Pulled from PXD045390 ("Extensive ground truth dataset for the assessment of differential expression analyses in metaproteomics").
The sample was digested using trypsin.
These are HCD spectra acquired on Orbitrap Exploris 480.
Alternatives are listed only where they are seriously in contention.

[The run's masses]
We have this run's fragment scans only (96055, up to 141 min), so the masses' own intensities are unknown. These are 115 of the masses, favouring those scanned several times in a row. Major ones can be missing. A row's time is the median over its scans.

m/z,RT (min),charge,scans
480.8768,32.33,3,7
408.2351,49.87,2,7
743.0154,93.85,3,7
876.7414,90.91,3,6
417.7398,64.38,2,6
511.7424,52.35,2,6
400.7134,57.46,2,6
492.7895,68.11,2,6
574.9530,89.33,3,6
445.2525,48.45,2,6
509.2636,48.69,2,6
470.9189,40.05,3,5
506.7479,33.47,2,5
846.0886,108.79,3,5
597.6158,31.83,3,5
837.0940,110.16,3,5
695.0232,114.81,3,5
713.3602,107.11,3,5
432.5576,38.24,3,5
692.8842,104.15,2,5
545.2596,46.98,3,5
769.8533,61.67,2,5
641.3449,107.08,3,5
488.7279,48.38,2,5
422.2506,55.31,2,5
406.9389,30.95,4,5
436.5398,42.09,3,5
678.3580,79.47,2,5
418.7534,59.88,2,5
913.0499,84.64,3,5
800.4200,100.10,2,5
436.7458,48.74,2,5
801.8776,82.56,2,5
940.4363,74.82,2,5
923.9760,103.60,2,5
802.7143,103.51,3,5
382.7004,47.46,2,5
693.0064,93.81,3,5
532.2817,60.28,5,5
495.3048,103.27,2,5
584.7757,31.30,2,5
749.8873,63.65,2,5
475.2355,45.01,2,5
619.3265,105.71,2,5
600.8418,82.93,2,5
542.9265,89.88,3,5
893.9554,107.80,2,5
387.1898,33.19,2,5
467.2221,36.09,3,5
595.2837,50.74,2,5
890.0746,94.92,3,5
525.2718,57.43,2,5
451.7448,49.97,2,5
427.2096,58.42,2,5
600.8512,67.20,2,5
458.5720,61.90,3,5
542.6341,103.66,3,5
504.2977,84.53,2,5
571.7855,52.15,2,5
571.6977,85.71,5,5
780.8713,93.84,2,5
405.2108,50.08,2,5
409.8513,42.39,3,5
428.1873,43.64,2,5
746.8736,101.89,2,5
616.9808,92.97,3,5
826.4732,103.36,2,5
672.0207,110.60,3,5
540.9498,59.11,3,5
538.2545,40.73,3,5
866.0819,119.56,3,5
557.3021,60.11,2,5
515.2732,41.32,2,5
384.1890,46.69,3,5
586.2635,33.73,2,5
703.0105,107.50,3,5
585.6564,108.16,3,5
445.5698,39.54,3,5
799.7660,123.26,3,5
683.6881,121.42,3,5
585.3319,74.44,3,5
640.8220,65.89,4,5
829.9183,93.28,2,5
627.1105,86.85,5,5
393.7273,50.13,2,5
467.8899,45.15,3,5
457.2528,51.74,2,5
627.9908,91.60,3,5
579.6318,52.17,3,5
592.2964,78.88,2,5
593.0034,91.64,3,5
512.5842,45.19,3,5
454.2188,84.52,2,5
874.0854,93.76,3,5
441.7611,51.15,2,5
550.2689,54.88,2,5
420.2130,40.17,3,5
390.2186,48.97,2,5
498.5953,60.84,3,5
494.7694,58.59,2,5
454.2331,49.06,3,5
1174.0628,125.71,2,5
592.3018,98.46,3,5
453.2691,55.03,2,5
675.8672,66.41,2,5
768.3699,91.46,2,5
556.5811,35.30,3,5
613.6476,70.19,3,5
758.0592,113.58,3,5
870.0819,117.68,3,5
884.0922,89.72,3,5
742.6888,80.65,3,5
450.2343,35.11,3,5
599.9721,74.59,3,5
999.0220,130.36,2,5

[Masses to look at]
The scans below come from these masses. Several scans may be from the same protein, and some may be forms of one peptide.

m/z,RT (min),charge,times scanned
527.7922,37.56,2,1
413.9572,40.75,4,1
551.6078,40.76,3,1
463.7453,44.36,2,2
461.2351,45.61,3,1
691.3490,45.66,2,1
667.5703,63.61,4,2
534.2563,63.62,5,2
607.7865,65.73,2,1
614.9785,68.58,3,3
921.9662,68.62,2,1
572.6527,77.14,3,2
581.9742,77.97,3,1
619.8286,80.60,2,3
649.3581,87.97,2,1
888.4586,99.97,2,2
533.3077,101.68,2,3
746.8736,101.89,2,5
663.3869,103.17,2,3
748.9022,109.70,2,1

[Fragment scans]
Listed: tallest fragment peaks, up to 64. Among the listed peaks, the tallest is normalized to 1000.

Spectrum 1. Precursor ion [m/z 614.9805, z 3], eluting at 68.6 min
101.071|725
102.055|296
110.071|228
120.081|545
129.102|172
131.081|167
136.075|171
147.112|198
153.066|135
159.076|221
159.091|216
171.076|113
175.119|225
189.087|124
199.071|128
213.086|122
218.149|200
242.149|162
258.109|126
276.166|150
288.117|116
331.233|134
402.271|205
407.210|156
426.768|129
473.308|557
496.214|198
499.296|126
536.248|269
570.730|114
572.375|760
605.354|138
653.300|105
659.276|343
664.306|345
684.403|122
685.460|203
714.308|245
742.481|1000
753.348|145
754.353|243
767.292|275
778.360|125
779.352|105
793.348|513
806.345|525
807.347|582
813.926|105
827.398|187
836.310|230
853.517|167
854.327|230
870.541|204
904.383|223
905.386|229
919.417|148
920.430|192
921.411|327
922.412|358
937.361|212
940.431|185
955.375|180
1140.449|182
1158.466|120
What each peak is: 147.112 [y1] | 218.149 [y2] | 331.233 [y3] | 402.271 [y4] | 473.308 [y5] | 572.375 [y6] | 685.460 [y7] | 742.481 [y8] | 870.541 [y9] | 813.926 [y17++] | 288.117 [b3] | 1158.466 [b12] | 129.102 [y1-H2O] | 853.517 [y9-NH3] | 199.071 [b2-H2O] | 767.292 [b8-H2O] | 854.327 [b9-H2O] | 955.375 [b10-H2O] | 1140.449 [b12-H2O] | 570.730 [b12-H2O++] | 102.055 [a1] | 189.087 [a2] | 242.149 [internal VAA] | 101.071 [immonium Q] | 110.071 [immonium H]
Possible identities:
1. ESAASHDSSTQGLVAALAK 99%
From: Glucose-6-phosphate isomerase (pgi, Q1MM06, Rhizobium johnstonii)
Another precursor seems to contribute: ESHAAYFLQEQEMTR (3+, m/z 613.95): 175.119 [y1] | 276.166 [y2] | 496.214 [b5] | 536.248 [y4] | 659.276 [b6] | 664.306 [y5] | 793.348 [y6] | 806.345 [b7] | 921.411 [y7]

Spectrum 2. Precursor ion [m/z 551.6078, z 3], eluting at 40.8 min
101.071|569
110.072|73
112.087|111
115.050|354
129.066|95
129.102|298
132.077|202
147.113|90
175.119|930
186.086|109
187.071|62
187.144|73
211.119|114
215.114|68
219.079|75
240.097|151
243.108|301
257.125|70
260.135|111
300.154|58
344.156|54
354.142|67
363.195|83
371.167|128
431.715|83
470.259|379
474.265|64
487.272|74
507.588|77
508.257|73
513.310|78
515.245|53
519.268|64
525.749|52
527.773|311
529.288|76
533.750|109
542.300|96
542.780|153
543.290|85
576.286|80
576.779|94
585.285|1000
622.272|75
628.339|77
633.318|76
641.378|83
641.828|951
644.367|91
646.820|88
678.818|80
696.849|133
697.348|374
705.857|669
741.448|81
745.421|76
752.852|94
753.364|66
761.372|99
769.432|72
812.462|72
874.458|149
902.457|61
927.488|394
What each peak is: 175.119 [y1] | 363.195 [y6++] | 470.259 [y8++] | 527.773 [y9++] | 585.285 [y10++] | 641.828 [y11++] | 705.857 [y12++] | 115.050 [b2] | 243.108 [b3] | 371.167 [b4] | 576.286 [y10-H2O++] | 576.779 [y10-NH3++] | 633.318 [y11-NH3++] | 696.849 [y12-H2O++] | 697.348 [y12-NH3++] | 761.372 [y13-NH3++] | 354.142 [b4-NH3] | 215.114 [a3] | 186.086 [internal GQ] | 257.125 [internal QQ] | 101.071 [immonium Q] | 110.072 [immonium H] | 112.087 [immonium R-NH3]
Possible identities:
1. GGQQIDDTLAAHRDR 99%
From: Xylose isomerase-like TIM barrel domain-containing protein (pRL120025, Q1M578, Rhizobium johnstonii)
Another precursor seems to contribute: ARETGILADR (2+, m/z 551.30): 474.265 [y4] | 628.339 [b6] | 745.421 [y7] | 812.462 [b8] | 874.458 [y8] | 927.488 [b9]

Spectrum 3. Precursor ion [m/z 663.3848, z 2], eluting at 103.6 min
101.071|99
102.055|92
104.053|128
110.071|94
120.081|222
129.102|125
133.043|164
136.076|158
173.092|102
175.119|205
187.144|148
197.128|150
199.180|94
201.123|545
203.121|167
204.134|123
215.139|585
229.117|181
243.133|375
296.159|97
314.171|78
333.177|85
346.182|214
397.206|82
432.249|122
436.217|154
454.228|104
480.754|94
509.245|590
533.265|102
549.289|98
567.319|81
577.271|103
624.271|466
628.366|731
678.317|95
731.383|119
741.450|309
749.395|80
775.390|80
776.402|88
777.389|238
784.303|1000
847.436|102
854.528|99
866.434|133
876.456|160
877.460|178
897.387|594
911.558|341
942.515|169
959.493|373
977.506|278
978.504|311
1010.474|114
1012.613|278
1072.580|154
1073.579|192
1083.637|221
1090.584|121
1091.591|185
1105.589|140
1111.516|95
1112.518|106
What each peak is: 204.134 [y2] | 333.177 [y3] | 432.249 [y4] | 628.366 [y6] | 741.450 [y7] | 854.528 [y8] | 911.558 [y9] | 1012.613 [y10] | 1083.637 [y11] | 243.133 [b2] | 314.171 [b3] | 129.102 [y1-H2O] | 296.159 [b3-H2O] | 397.206 [b4-H2O] | 454.228 [b5-H2O] | 567.319 [b6-H2O] | 102.055 [a1] | 215.139 [a2]
Possible identities:
1. ELATGLLPVVEGK 99%
From: Glucose-6-phosphate isomerase (pgi, Q1MM06, Rhizobium johnstonii)

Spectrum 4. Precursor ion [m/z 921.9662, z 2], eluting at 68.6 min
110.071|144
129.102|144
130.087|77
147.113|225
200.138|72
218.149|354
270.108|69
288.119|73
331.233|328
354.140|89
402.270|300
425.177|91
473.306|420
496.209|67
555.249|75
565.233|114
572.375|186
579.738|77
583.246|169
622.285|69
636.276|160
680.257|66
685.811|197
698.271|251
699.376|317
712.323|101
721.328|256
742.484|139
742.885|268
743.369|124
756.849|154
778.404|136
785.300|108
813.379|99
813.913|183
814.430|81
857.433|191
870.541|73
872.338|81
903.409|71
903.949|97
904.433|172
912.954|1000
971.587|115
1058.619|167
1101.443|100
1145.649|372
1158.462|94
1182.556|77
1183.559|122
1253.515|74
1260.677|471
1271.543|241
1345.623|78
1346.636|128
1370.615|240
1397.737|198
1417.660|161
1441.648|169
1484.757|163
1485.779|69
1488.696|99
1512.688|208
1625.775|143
Same neutral mass as scan 1, at another charge and at about the same time. Recurring here: scan 1's y1, y2, y3, y4, y5, y6, y8 and y9.
What each peak is: 147.113 [y1] | 218.149 [y2] | 331.233 [y3] | 402.270 [y4] | 473.306 [y5] | 572.375 [y6] | 742.484 [y8] | 870.541 [y9] | 971.587 [y10] | 1058.619 [y11] | 1145.649 [y12] | 1260.677 [y13] | 1397.737 [y14] | 699.376 [y14++] | 1484.757 [y15] | 742.885 [y15++] | 778.404 [y16++] | 857.433 [y18++] | 288.119 [b3] | 583.246 [b6] | 698.271 [b7] | 785.300 [b8] | 872.338 [b9] | 1101.443 [b11] | 1158.462 [b12] | 579.738 [b12++] | 1271.543 [b13] | 636.276 [b13++] | 1370.615 [b14] | 685.811 [b14++] | 1441.648 [b15] | 721.328 [b15++] | 1512.688 [b16] | 756.849 [b16++] | 1625.775 [b17] | 129.102 [y1-H2O] | 130.087 [y1-NH3] | 200.138 [y2-H2O] | 270.108 [b3-H2O] | 565.233 [b6-H2O] | 680.257 [b7-H2O] | 712.323 [b15-H2O++] | 555.249 [a6] | 912.954 [precursor-H2O++] | 110.071 [immonium H]
Possible identities:
1. ESAASHDSSTQGLVAALAK 99%
From: Glucose-6-phosphate isomerase (pgi, Q1MM06, Rhizobium johnstonii)

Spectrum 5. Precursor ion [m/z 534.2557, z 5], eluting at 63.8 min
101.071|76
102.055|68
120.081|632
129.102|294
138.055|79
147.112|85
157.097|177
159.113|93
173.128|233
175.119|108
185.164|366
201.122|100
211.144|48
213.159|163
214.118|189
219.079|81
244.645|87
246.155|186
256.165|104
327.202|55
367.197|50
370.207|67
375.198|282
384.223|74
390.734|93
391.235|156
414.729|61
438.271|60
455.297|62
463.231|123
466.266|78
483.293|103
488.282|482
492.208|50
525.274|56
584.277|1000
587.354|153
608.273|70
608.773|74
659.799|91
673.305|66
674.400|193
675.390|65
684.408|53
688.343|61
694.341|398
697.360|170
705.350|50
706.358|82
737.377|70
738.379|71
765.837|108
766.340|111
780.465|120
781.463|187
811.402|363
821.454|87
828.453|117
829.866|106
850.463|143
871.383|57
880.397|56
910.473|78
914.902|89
What each peak is: 175.119 [y1] | 246.155 [y2] | 375.198 [y3] | 488.282 [y4] | 244.645 [y4++] | 587.354 [y5] | 821.454 [y7] | 201.122 [b2] | 659.799 [b11++] | 765.837 [b13++] | 829.866 [b14++] | 880.397 [b15++] | 871.383 [b15-H2O++] | 914.902 [b16-H2O++] | 173.128 [a2] | 101.071 [immonium Q] | 102.055 [immonium E] | 120.081 [immonium F] | 766.340 [b13++ M+1]
Possible identities:
1. SIVC[Carbamidomethyl]HRPDHESPDQTSFSVIEAR 99%
From: Beta-lactamase hydrolase-like protein phosphatase-like domain-containing protein (RL3340, Q1ME00, Rhizobium johnstonii)

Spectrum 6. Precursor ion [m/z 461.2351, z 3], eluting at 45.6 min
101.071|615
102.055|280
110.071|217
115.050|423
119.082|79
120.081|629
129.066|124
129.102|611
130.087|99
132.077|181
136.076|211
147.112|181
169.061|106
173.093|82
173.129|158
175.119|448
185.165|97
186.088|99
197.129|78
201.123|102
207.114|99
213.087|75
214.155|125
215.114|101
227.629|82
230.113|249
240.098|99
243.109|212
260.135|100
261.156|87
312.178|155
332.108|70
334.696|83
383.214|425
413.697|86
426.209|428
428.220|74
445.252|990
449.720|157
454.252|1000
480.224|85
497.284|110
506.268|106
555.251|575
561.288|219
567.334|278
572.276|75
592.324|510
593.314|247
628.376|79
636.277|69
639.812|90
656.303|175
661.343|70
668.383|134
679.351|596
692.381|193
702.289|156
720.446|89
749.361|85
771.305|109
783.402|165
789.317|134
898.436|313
Compared with scan 2, the neutral mass is about 271.12 Da lighter. The peaks in common include scan 2's b2, b3 and y1. Shifted by that mass, divided by the ion's charge: that scan's y6++ to 227.629 (y4++ here), y8++ to 334.696 (y6++ here), y10++ to 449.720 (y8++ here), y11++ to 506.268 (y9++ here).
What each peak is: 175.119 [y1] | 312.178 [y2] | 383.214 [y3] | 454.252 [y4] | 227.629 [y4++] | 567.334 [y5] | 668.383 [y6] | 334.696 [y6++] | 783.402 [y7] | 898.436 [y8] | 449.720 [y8++] | 506.268 [y9++] | 115.050 [b2] | 243.109 [b3] | 561.288 [y10-H2O++] | 215.114 [a3] | 332.108 [internal DDT] | 101.071 [immonium Q] | 110.071 [immonium H]
Possible identities:
1. GGQQIDDTLAAHR 90%
From: Xylose isomerase-like TIM barrel domain-containing protein (pRL120025, Q1M578, Rhizobium johnstonii)
Another precursor seems to contribute: RGPDEM[Oxidation]SFGNVR (3+, m/z 460.88): 426.209 [b4] | 445.252 [y4] | 555.251 [b5] | 592.324 [y5] | 679.351 [y6] | 702.289 [b6] | 789.317 [b7]

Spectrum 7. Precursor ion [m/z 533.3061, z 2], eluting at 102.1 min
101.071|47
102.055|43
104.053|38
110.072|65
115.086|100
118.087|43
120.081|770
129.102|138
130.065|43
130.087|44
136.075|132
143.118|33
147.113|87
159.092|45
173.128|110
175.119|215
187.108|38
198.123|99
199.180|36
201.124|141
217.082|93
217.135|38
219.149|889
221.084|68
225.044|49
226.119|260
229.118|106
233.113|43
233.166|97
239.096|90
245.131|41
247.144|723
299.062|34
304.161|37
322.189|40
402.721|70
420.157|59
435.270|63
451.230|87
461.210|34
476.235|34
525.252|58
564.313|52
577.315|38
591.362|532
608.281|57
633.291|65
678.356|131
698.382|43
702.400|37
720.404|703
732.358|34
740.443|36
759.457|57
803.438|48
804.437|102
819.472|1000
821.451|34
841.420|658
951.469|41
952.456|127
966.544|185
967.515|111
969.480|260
What each peak is: 175.119 [y1] | 322.189 [y2] | 435.270 [y3] | 591.362 [y5] | 720.404 [y6] | 819.472 [y7] | 966.544 [y8] | 247.144 [b2] | 702.400 [y6-H2O] | 219.149 [a2] | 201.124 [internal VE-CO] | 229.118 [internal VE] | 102.055 [immonium E] | 120.081 [immonium F]
Possible identities:
1. VFVEGVLFR 99%
From: Glucose-6-phosphate isomerase (pgi, Q1MM06, Rhizobium johnstonii)

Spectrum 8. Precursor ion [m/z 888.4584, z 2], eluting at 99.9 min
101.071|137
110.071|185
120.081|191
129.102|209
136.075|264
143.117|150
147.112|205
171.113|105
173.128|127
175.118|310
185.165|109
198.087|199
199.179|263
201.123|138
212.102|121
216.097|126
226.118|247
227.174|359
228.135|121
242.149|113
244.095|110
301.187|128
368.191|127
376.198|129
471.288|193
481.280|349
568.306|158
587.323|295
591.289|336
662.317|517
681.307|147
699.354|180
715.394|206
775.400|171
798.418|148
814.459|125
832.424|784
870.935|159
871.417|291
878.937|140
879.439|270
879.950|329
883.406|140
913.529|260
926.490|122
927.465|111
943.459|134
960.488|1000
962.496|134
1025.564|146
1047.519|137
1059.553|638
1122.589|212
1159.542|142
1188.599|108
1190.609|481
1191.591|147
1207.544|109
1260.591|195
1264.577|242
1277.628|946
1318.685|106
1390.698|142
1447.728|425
What each peak is: 175.118 [y1] | 376.198 [y4] | 591.289 [y6] | 662.317 [y7] | 775.400 [y8] | 832.424 [y9] | 960.488 [y10] | 1059.553 [y11] | 1190.609 [y12] | 1277.628 [y13] | 1390.698 [y14] | 1447.728 [y15] | 216.097 [b3] | 943.459 [y10-NH3] | 1260.591 [y13-NH3] | 198.087 [b3-H2O] | 368.191 [b5-H2O] | 481.280 [b6-H2O] | 568.306 [b7-H2O] | 699.354 [b8-H2O] | 798.418 [b9-H2O] | 926.490 [b10-H2O] | 927.465 [b10-NH3] | 879.439 [precursor-H2O++] | 879.950 [precursor-NH3++] | 143.117 [internal GL-CO] | 171.113 [internal GL] | 173.128 [internal LS-CO] | 201.123 [internal LS] | 228.135 [internal VQ] | 242.149 [internal GLA] | 101.071 [immonium Q]
Possible identities:
1. GTGLGLSMVQGLASQSGGR 99%
From: histidine kinase (pRL110037, Q1M700, Rhizobium johnstonii)

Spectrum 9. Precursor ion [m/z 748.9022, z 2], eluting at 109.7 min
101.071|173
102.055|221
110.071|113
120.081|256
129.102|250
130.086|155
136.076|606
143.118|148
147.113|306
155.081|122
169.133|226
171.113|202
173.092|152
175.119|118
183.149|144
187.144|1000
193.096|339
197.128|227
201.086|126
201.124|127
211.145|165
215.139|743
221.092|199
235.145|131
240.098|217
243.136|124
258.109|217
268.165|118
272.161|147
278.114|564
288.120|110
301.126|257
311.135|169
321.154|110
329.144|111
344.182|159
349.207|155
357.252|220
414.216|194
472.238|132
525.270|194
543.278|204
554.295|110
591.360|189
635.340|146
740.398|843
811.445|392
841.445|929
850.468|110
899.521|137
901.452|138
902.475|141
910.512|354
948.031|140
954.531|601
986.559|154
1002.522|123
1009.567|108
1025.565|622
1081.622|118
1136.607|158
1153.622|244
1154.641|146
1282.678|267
What each peak is: 147.113 [y1] | 349.207 [y3] | 740.398 [y6] | 841.445 [y7] | 954.531 [y8] | 1025.565 [y9] | 1153.622 [y10] | 1282.678 [y11] | 215.139 [b2] | 344.182 [b3] | 472.238 [b4] | 543.278 [b5] | 129.102 [y1-H2O] | 130.086 [y1-NH3] | 1136.607 [y10-NH3] | 197.128 [b2-H2O] | 525.270 [b5-H2O] | 187.144 [a2] | 240.098 [internal EQ-H2O] | 243.136 [internal LE] | 258.109 [internal EQ] | 311.135 [internal EQA-H2O] | 329.144 [internal EQA] | 101.071 [immonium Q] | 102.055 [immonium E] | 120.081 [immonium F]
Possible identities:
1. TLEQAITPFFTTK 99%
From: histidine kinase (pRL110037, Q1M700, Rhizobium johnstonii)
Another precursor seems to contribute: LGTAEVESALVSHNLVSEAAVVGYPHPIK (4+, m/z 747.65): 171.113 [b2] | 272.161 [b3] | 357.252 [y3] | 591.360 [y5] | 811.445 [y7] | 910.512 [y8]

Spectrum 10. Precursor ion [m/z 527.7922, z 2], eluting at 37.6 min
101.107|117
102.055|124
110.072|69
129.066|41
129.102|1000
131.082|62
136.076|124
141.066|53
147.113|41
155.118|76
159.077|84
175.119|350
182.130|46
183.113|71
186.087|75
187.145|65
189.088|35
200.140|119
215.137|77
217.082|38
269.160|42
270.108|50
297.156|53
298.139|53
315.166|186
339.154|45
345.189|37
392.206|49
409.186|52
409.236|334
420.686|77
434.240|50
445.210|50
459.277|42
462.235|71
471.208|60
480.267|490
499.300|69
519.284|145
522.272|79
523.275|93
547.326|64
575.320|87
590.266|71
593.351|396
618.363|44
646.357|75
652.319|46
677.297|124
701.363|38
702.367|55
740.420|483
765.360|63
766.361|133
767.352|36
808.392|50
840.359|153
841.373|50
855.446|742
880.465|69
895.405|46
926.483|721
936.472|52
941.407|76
What each peak is: 175.119 [y1] | 480.267 [y4] | 593.351 [y5] | 740.420 [y6] | 855.446 [y7] | 926.483 [y8] | 200.140 [b2] | 315.166 [b3] | 462.235 [b4] | 575.320 [b5] | 646.357 [b6] | 880.465 [b8] | 392.206 [y3-NH3] | 182.130 [b2-H2O] | 183.113 [b2-NH3] | 297.156 [b3-H2O] | 298.139 [b3-NH3] | 445.210 [b4-NH3] | 101.107 [a1] | 434.240 [a4] | 547.326 [a5] | 618.363 [a6] | 519.284 [precursor-NH3++] | 110.072 [immonium H]
Possible identities:
1. KADFIAPHR 99%
From: Glucose-6-phosphate isomerase (pgi, Q1MM06, Rhizobium johnstonii)
Another precursor seems to contribute: LTYSHYDR (2+, m/z 527.75): 215.137 [b2] | 590.266 [y4] | 677.297 [y5] | 765.360 [b6] | 840.359 [y6] | 941.407 [y7]

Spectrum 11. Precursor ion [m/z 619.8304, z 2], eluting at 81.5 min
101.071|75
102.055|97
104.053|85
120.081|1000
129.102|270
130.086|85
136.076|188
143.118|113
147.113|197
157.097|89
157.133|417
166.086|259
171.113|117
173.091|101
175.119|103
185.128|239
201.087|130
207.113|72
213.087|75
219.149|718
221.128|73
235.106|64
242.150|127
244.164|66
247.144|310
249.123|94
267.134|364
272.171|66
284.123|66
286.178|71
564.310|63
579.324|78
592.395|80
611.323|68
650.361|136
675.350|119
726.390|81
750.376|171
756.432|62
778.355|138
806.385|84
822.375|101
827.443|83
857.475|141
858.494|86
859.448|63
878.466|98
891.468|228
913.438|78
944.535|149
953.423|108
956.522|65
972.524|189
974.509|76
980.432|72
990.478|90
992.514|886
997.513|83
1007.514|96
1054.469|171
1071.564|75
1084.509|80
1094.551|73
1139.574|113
What each peak is: 166.086 [y1] | 267.134 [y2] | 891.468 [y8] | 992.514 [y9] | 1139.574 [y10] | 247.144 [b2] | 675.350 [b6] | 859.448 [b8] | 972.524 [b9] | 249.123 [y2-H2O] | 974.509 [y9-H2O] | 219.149 [a2] | 944.535 [a9] | 120.081 [immonium F]
Possible identities:
1. VFTGNRPSITF 99%
From: Glucose-6-phosphate isomerase (pgi, Q1MM06, Rhizobium johnstonii)

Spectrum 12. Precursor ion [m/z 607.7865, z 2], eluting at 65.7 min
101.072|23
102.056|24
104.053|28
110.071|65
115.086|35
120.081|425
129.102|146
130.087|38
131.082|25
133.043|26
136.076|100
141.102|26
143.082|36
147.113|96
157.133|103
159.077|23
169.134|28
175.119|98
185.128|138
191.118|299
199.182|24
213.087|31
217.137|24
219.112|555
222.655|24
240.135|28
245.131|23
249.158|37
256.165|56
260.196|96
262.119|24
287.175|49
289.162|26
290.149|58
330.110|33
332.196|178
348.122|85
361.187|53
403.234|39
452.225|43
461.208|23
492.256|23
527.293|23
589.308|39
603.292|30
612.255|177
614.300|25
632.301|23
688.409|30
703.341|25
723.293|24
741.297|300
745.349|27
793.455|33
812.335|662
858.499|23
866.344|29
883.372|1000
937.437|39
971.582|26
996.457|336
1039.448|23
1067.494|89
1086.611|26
What each peak is: 175.119 [y1] | 289.162 [y2] | 452.225 [y3] | 612.255 [y4] | 741.297 [y5] | 812.335 [y6] | 883.372 [y7] | 996.457 [y8] | 1067.494 [y9] | 219.112 [b2] | 332.196 [b3] | 403.234 [b4] | 723.293 [y5-H2O] | 866.344 [y7-NH3] | 191.118 [a2] | 115.086 [internal AA-CO] | 143.082 [internal AA] | 157.133 [internal AI-CO] | 185.128 [internal AI] | 256.165 [internal AIA] | 102.056 [immonium E] | 120.081 [immonium F] | 133.043 [immonium C(cam)] | 136.076 [immonium Y]
Possible identities:
1. FAIAAEC[Carbamidomethyl]YNR 99%
From: Xylose isomerase-like TIM barrel domain-containing protein (pRL120025, Q1M578, Rhizobium johnstonii)

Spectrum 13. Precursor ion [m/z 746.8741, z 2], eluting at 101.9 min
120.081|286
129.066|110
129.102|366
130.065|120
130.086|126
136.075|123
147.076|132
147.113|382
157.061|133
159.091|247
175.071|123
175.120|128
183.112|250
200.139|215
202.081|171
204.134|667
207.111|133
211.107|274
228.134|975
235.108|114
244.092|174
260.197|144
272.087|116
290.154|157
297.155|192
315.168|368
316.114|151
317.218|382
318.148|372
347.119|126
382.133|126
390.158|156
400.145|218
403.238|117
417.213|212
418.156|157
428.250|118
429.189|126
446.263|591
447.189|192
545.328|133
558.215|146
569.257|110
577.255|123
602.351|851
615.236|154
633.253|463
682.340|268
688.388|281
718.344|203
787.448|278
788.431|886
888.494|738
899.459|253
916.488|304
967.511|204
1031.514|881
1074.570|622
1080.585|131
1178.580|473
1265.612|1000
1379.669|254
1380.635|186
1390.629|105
What each peak is: 147.113 [y1] | 204.134 [y2] | 317.218 [y3] | 446.263 [y4] | 545.328 [y5] | 602.351 [y6] | 788.431 [y7] | 916.488 [y8] | 1031.514 [y9] | 1178.580 [y10] | 1265.612 [y11] | 1379.669 [y12] | 228.134 [b2] | 315.168 [b3] | 577.255 [b5] | 129.102 [y1-H2O] | 130.086 [y1-NH3] | 428.250 [y4-H2O] | 899.459 [y8-NH3] | 211.107 [b2-NH3] | 297.155 [b3-H2O] | 200.139 [a2] | 202.081 [internal NS] | 207.111 [internal SF-CO] | 235.108 [internal SF] | 244.092 [internal DQ] | 120.081 [immonium F] | 159.091 [immonium W]
Possible identities:
1. INSFDQWGVELGK 99%
From: Glucose-6-phosphate isomerase (pgi, Q1MM06, Rhizobium johnstonii)
Another precursor seems to contribute: SSDGAWTVNQWLK (2+, m/z 746.37): 175.071 [b2] | 260.197 [y2] | 347.119 [b4] | 418.156 [b5] | 787.448 [y6] | 888.494 [y7] | 1074.570 [y8]

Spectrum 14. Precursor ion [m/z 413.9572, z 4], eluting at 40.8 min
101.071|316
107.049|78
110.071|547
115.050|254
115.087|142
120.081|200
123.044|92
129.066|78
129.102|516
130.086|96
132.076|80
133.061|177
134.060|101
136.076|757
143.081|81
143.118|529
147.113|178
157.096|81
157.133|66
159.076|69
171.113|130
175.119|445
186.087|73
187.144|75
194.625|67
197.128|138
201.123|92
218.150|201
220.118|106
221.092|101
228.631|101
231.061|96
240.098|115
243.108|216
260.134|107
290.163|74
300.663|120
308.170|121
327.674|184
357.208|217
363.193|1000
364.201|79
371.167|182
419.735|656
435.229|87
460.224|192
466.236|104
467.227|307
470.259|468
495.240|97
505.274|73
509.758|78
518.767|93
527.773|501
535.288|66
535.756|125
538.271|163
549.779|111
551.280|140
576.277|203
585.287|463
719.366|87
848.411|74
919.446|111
The same neutral mass as scan 2, in a different charge state and at about the same time. The peaks in common include that scan's b2, b3, b4, y1, y6++, y8++, y9++ and y10++.
What each peak is: 175.119 [y1] | 327.674 [y5++] | 363.193 [y6++] | 419.735 [y7++] | 470.259 [y8++] | 527.773 [y9++] | 585.287 [y10++] | 115.050 [b2] | 243.108 [b3] | 371.167 [b4] | 518.767 [y9-H2O++] | 576.277 [y10-H2O++] | 466.236 [b5-H2O] | 467.227 [b5-NH3] | 115.087 [internal AA-CO] | 143.081 [internal AA] | 186.087 [internal GQ] | 231.061 [internal DD] | 101.071 [immonium Q] | 110.071 [immonium H]
Possible identities:
1. GGQQIDDTLAAHRDR 99%
From: Xylose isomerase-like TIM barrel domain-containing protein (pRL120025, Q1M578, Rhizobium johnstonii)
Another precursor seems to contribute: YGVAEDVDKSR (3+, m/z 413.54): 221.092 [b2] | 505.274 [y4] | 719.366 [y6] | 848.411 [y7] | 919.446 [y8]

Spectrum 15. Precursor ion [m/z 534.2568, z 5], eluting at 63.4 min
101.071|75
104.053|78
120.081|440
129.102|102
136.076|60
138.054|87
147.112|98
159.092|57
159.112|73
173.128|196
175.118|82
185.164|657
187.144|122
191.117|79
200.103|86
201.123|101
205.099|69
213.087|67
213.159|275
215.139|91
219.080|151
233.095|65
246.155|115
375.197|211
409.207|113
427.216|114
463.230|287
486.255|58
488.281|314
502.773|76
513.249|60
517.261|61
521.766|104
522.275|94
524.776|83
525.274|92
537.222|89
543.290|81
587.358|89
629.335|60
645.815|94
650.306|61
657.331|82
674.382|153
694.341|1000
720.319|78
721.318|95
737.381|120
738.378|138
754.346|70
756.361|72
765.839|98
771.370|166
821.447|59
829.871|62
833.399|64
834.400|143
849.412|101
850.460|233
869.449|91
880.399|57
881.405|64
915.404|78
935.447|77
The same precursor as scan 5 and at about the same time. The peaks in common include that scan's b13++, b14++, b15++, y1, y2, y3, y4 and y7.
What each peak is: 175.118 [y1] | 246.155 [y2] | 375.197 [y3] | 488.281 [y4] | 674.382 [y6] | 821.447 [y7] | 201.123 [b2] | 765.839 [b13++] | 829.871 [b14++] | 880.399 [b15++] | 833.399 [b7-NH3] | 915.404 [b16-NH3++] | 173.128 [a2] | 101.071 [immonium Q] | 120.081 [immonium F]
Possible identities:
1. SIVC[Carbamidomethyl]HRPDHESPDQTSFSVIEAR 99%
From: Beta-lactamase hydrolase-like protein phosphatase-like domain-containing protein (RL3340, Q1ME00, Rhizobium johnstonii)

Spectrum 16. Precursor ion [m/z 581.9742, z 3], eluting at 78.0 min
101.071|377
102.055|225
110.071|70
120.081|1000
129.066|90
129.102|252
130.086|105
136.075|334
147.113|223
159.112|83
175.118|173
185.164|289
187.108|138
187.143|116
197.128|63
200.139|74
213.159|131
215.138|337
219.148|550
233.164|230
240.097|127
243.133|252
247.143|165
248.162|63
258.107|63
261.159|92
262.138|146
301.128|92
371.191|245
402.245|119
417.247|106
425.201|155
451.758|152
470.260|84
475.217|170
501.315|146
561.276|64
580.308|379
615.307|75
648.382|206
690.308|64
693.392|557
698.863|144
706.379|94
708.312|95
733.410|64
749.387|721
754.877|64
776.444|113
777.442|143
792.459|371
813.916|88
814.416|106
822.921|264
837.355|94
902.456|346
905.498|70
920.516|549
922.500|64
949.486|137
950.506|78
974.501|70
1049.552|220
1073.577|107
What each peak is: 147.113 [y1] | 262.138 [y2] | 425.201 [y3] | 698.863 [y12++] | 749.387 [y13++] | 822.921 [y14++] | 247.143 [b2] | 1073.577 [b10] | 129.102 [y1-H2O] | 130.086 [y1-NH3] | 813.916 [y14-H2O++] | 219.148 [a2] | 120.081 [immonium F] | 136.075 [immonium Y] | 814.416 [y14-H2O++ M+1]
Possible identities:
1. VFTGNRPSITFVYDK 99%
From: Glucose-6-phosphate isomerase (pgi, Q1MM06, Rhizobium johnstonii)
Another precursor seems to contribute: IEQVIYLER (2+, m/z 581.83): 175.118 [y1] | 243.133 [b2] | 371.191 [b3] | 417.247 [y3] | 470.260 [b4] | 580.308 [y4] | 693.392 [y5] | 792.459 [y6] | 920.516 [y7]

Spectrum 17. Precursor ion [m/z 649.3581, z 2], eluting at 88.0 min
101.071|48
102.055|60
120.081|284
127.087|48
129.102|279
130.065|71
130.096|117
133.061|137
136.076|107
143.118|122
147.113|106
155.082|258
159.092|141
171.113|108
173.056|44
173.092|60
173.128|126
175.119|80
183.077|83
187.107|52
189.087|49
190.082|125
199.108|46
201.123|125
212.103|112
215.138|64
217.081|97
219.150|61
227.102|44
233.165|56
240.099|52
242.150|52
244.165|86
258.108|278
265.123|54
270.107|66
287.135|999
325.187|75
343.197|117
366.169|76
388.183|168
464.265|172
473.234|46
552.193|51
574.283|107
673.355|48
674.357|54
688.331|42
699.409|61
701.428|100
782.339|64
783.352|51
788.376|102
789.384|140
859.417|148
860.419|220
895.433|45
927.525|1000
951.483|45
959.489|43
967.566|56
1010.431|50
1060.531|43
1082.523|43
What each peak is: 175.119 [y1] | 701.428 [y7] | 927.525 [y9] | 464.265 [y9++] | 258.108 [b3] | 183.077 [b2-H2O] | 240.099 [b3-H2O] | 102.055 [a1] | 173.092 [a2] | 242.150 [internal AGL] | 343.197 [internal TALG]
Possible identities:
1. EAGLPETALGIAR 45%
2. EAGLPETALGLAR 45%
From: histidine kinase (pRL110037, Q1M700, Rhizobium johnstonii)
Another precursor seems to contribute: LKEGTGILATVADVTDNPK (3+, m/z 648.02): 147.113 [y1] | 244.165 [y2] | 473.234 [y4] | 574.283 [y5] | 788.376 [y7] | 859.417 [y8]

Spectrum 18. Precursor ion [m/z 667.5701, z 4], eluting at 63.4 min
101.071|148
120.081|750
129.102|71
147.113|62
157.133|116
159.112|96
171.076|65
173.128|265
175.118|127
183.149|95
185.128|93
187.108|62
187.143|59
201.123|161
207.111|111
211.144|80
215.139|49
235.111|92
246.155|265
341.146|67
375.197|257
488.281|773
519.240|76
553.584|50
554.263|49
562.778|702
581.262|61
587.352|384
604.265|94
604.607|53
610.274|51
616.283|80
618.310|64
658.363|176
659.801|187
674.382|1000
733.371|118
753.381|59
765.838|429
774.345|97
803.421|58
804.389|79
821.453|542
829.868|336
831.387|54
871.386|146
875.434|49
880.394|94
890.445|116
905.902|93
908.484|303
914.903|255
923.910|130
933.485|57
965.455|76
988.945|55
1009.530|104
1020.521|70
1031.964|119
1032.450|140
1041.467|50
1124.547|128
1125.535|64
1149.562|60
Same neutral mass as scan 15, in a different charge state and at about the same time. Shared peaks include that scan's b14++, b15++, y1, y2, y3, y4, y6 and y7.
What each peak is: 175.118 [y1] | 246.155 [y2] | 375.197 [y3] | 488.281 [y4] | 587.352 [y5] | 674.382 [y6] | 821.453 [y7] | 908.484 [y8] | 1009.530 [y9] | 201.123 [b2] | 753.381 [b6] | 965.455 [b8] | 616.283 [b10++] | 659.801 [b11++] | 765.838 [b13++] | 829.868 [b14++] | 553.584 [b14+++] | 880.394 [b15++] | 923.910 [b16++] | 871.386 [b15-H2O++] | 914.903 [b16-H2O++] | 1031.964 [b18-H2O++] | 1032.450 [b18-NH3++] | 173.128 [a2] | 159.112 [internal SV-CO] | 187.108 [internal SV] | 341.146 [internal PDQ] | 101.071 [immonium Q] | 120.081 [immonium F]
Possible identities:
1. SIVC[Carbamidomethyl]HRPDHESPDQTSFSVIEAR 99%
From: Beta-lactamase hydrolase-like protein phosphatase-like domain-containing protein (RL3340, Q1ME00, Rhizobium johnstonii)

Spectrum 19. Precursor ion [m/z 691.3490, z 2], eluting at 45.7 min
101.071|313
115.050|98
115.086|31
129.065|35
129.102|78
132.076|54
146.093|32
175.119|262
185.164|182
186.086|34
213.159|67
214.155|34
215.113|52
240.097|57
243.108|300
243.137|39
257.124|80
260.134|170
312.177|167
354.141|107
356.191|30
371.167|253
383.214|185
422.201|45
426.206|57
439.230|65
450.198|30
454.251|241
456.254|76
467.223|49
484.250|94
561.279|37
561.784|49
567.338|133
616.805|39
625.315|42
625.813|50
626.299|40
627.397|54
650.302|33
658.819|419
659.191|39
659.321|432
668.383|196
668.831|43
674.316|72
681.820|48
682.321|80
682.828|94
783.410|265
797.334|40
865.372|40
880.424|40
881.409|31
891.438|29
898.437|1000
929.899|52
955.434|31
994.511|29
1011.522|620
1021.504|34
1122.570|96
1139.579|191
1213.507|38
The same neutral mass as scan 6, in a different charge state and at about the same time. Recurring here: scan 6's y1, y2, y3, y4, y5, y6, y7 and y8.
What each peak is: 175.119 [y1] | 312.177 [y2] | 383.214 [y3] | 454.251 [y4] | 567.338 [y5] | 668.383 [y6] | 783.410 [y7] | 898.437 [y8] | 1011.522 [y9] | 1139.579 [y10] | 115.050 [b2] | 243.108 [b3] | 371.167 [b4] | 484.250 [b5] | 880.424 [y8-H2O] | 881.409 [y8-NH3] | 561.784 [y10-NH3++] | 625.315 [y11-H2O++] | 625.813 [y11-NH3++] | 354.141 [b4-NH3] | 467.223 [b5-NH3] | 797.334 [b8-H2O] | 215.113 [a3] | 456.254 [a5] | 682.828 [precursor-NH3++] | 186.086 [internal GQ] | 257.124 [internal QQ] | 101.071 [immonium Q]
Possible identities:
1. GGQQIDDTLAAHR 90%
From: Xylose isomerase-like TIM barrel domain-containing protein (pRL120025, Q1M578, Rhizobium johnstonii)

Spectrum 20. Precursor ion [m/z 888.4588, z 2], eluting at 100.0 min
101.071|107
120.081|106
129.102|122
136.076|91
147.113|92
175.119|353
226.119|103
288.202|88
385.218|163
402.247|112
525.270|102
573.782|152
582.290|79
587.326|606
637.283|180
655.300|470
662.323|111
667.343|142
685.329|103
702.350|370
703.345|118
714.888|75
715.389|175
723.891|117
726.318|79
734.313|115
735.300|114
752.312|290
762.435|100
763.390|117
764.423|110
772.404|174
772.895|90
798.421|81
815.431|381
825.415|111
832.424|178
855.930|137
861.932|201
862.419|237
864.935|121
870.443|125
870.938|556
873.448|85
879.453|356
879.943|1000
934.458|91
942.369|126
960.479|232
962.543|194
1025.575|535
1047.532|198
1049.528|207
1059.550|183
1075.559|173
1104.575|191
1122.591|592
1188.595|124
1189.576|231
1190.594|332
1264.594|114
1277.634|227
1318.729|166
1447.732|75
The same precursor as scan 8 and at about the same time. The peaks in common include scan 8's y1, y7, y9, y10, y11, y12, y13 and y15.
What each peak is: 175.119 [y1] | 662.323 [y7] | 832.424 [y9] | 960.479 [y10] | 1059.550 [y11] | 1190.594 [y12] | 1277.634 [y13] | 1447.732 [y15] | 772.404 [y16-NH3++] | 798.421 [b9-H2O] | 879.453 [precursor-H2O++] | 879.943 [precursor-NH3++] | 101.071 [immonium Q]
Possible identities:
1. GTGLGLSMVQGLASQSGGR 90%
From: histidine kinase (pRL110037, Q1M700, Rhizobium johnstonii)

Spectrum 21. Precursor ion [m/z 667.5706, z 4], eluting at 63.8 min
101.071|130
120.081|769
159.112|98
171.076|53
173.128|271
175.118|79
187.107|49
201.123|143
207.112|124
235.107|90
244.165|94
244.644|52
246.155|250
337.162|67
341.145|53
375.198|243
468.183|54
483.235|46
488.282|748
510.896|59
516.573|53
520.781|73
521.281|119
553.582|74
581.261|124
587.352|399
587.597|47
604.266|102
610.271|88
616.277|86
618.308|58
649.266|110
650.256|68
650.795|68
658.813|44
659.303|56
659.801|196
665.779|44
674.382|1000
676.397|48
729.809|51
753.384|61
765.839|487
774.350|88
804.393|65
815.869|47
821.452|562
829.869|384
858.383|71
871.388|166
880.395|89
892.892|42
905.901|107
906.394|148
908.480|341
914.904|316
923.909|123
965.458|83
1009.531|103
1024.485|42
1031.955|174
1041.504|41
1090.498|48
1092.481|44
Same precursor as scan 18 and at about the same time. Shared peaks include scan 18's y2, y3, y4, y5, y6, y7, y8 and y9.
What each peak is: 175.118 [y1] | 246.155 [y2] | 375.198 [y3] | 488.282 [y4] | 244.644 [y4++] | 587.352 [y5] | 674.382 [y6] | 821.452 [y7] | 908.480 [y8] | 1009.531 [y9] | 201.123 [b2] | 753.384 [b6] | 965.458 [b8] | 483.235 [b8++] | 616.277 [b10++] | 659.801 [b11++] | 765.839 [b13++] | 510.896 [b13+++] | 829.869 [b14++] | 553.582 [b14+++] | 880.395 [b15++] | 923.909 [b16++] | 1090.498 [b19++] | 650.795 [b11-H2O++] | 871.388 [b15-H2O++] | 914.904 [b16-H2O++] | 1031.955 [b18-H2O++] | 173.128 [a2] | 159.112 [internal SV-CO] | 187.107 [internal SV] | 207.112 [internal SF-CO] | 235.107 [internal SF] | 341.145 [internal PDQ] | 101.071 [immonium Q] | 120.081 [immonium F]
Possible identities:
1. SIVC[Carbamidomethyl]HRPDHESPDQTSFSVIEAR 99%
From: Beta-lactamase hydrolase-like protein phosphatase-like domain-containing protein (RL3340, Q1ME00, Rhizobium johnstonii)

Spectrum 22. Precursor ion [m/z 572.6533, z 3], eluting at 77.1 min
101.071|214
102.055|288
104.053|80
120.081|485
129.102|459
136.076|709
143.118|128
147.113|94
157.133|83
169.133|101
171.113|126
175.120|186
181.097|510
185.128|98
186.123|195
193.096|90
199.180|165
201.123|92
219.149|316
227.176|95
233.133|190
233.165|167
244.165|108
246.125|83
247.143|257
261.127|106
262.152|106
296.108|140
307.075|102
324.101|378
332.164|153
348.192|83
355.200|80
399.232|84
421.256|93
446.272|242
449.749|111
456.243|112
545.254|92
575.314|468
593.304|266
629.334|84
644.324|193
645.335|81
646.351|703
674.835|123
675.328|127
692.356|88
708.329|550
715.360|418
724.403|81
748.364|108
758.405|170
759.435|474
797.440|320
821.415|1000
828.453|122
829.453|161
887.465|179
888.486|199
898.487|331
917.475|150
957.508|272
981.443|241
What each peak is: 175.120 [y1] | 262.152 [y2] | 446.272 [y4] | 575.314 [y5] | 646.351 [y6] | 759.435 [y7] | 171.113 [b2] | 829.453 [b8] | 957.508 [b9] | 629.334 [y6-NH3] | 143.118 [a2] | 101.071 [immonium Q] | 102.055 [immonium E] | 120.081 [immonium F]
Possible identities:
1. LGKPFSQAQLAEAISR 99%
From: histidine kinase (pRL110037, Q1M700, Rhizobium johnstonii)
Another precursor seems to contribute: YC[Carbamidomethyl]LDGDFVR (2+, m/z 572.76): 324.101 [b2] | 421.256 [y3] | 593.304 [y5] | 708.329 [y6] | 821.415 [y7] | 981.443 [y8]

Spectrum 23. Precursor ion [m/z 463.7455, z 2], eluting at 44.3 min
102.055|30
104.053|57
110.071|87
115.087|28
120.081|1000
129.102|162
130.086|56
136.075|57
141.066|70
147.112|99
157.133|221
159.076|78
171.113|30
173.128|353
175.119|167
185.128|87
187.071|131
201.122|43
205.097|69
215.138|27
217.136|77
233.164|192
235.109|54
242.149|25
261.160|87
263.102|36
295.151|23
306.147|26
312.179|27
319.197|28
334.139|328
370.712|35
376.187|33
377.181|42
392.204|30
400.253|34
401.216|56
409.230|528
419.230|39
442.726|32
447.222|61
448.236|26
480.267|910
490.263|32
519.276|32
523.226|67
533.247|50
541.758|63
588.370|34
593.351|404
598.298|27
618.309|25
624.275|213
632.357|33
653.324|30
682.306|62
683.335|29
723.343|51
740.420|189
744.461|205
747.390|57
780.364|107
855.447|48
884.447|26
Compared with scan 10, this peptide measures about 128.09 Da lighter. Shared peaks include scan 10's y1, y4, y5, y6 and y7. Moved by the same mass: scan 10's b3 to 187.071 (b2 here), b4 to 334.139 (b3 here), b5 to 447.222 (b4 here).
What each peak is: 175.119 [y1] | 312.179 [y2] | 409.230 [y3] | 480.267 [y4] | 593.351 [y5] | 740.420 [y6] | 370.712 [y6++] | 855.447 [y7] | 187.071 [b2] | 334.139 [b3] | 447.222 [b4] | 295.151 [y2-NH3] | 392.204 [y3-NH3] | 159.076 [a2] | 306.147 [a3] | 419.230 [a4] | 157.133 [internal IA-CO] | 185.128 [internal IA] | 233.164 [internal FI-CO] | 235.109 [internal DF-CO] | 261.160 [internal FI] | 263.102 [internal DF] | 376.187 [internal DFI] | 110.071 [immonium H] | 120.081 [immonium F]
Possible identities:
1. ADFIAPHR 99%
From: Glucose-6-phosphate isomerase (pgi, Q1MM06, Rhizobium johnstonii)

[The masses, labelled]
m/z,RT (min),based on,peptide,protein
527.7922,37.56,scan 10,KADFIAPHR,pgi
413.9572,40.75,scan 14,GGQQIDDTLAAHRDR,Xylose isomerase-like TIM barrel domain-containing protein (Q1M578)
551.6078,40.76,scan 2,GGQQIDDTLAAHRDR,Xylose isomerase-like TIM barrel domain-containing protein (Q1M578)
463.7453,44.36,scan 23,ADFIAPHR,pgi
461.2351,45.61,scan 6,GGQQIDDTLAAHR,Xylose isomerase-like TIM barrel domain-containing protein (Q1M578)
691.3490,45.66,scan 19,GGQQIDDTLAAHR,Xylose isomerase-like TIM barrel domain-containing protein (Q1M578)
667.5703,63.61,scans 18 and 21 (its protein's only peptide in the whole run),SIVC[Carbamidomethyl]HRPDHESPDQTSFSVIEAR,Beta-lactamase hydrolase-like protein phosphatase-like domain-containing protein (Q1ME00) (rests on one peptide)
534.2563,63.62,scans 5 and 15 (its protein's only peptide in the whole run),SIVC[Carbamidomethyl]HRPDHESPDQTSFSVIEAR,Beta-lactamase hydrolase-like protein phosphatase-like domain-containing protein (Q1ME00) (rests on one peptide)
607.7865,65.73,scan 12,FAIAAEC[Carbamidomethyl]YNR,Xylose isomerase-like TIM barrel domain-containing protein (Q1M578)
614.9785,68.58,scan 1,ESAASHDSSTQGLVAALAK,pgi
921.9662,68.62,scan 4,ESAASHDSSTQGLVAALAK,pgi
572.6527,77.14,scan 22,LGKPFSQAQLAEAISR,histidine kinase (Q1M700)
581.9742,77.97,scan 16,VFTGNRPSITFVYDK,pgi
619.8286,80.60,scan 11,VFTGNRPSITF,pgi
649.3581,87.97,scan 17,EAGLPETALGIAR (I or L uncertain),histidine kinase (Q1M700)
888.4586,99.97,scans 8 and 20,GTGLGLSMVQGLASQSGGR,histidine kinase (Q1M700)
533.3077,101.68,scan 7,VFVEGVLFR,pgi
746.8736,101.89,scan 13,INSFDQWGVELGK,pgi
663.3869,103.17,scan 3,ELATGLLPVVEGK,pgi
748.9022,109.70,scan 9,TLEQAITPFFTTK,histidine kinase (Q1M700)

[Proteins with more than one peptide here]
- Scans 1, 3, 4, 7, 10, 11, 13, 16 and 23: 8 peptides of Glucose-6-phosphate isomerase (pgi, Q1MM06, Rhizobium johnstonii). These scans cover residues 445-468 and 485-538 of its 541 residues.
- Scans 2, 6, 12, 14 and 19: 3 peptides of Xylose isomerase-like TIM barrel domain-containing protein (pRL120025, Q1M578, Rhizobium johnstonii). These scans cover residues 125-134 and 187-201 of its 272 residues.
- Scans 8, 9, 17, 20 and 22: 4 peptides of histidine kinase (pRL110037, Q1M700, Rhizobium johnstonii). These scans cover residues 199-211, 451-463, 468-486 and 624-639 of its 642 residues.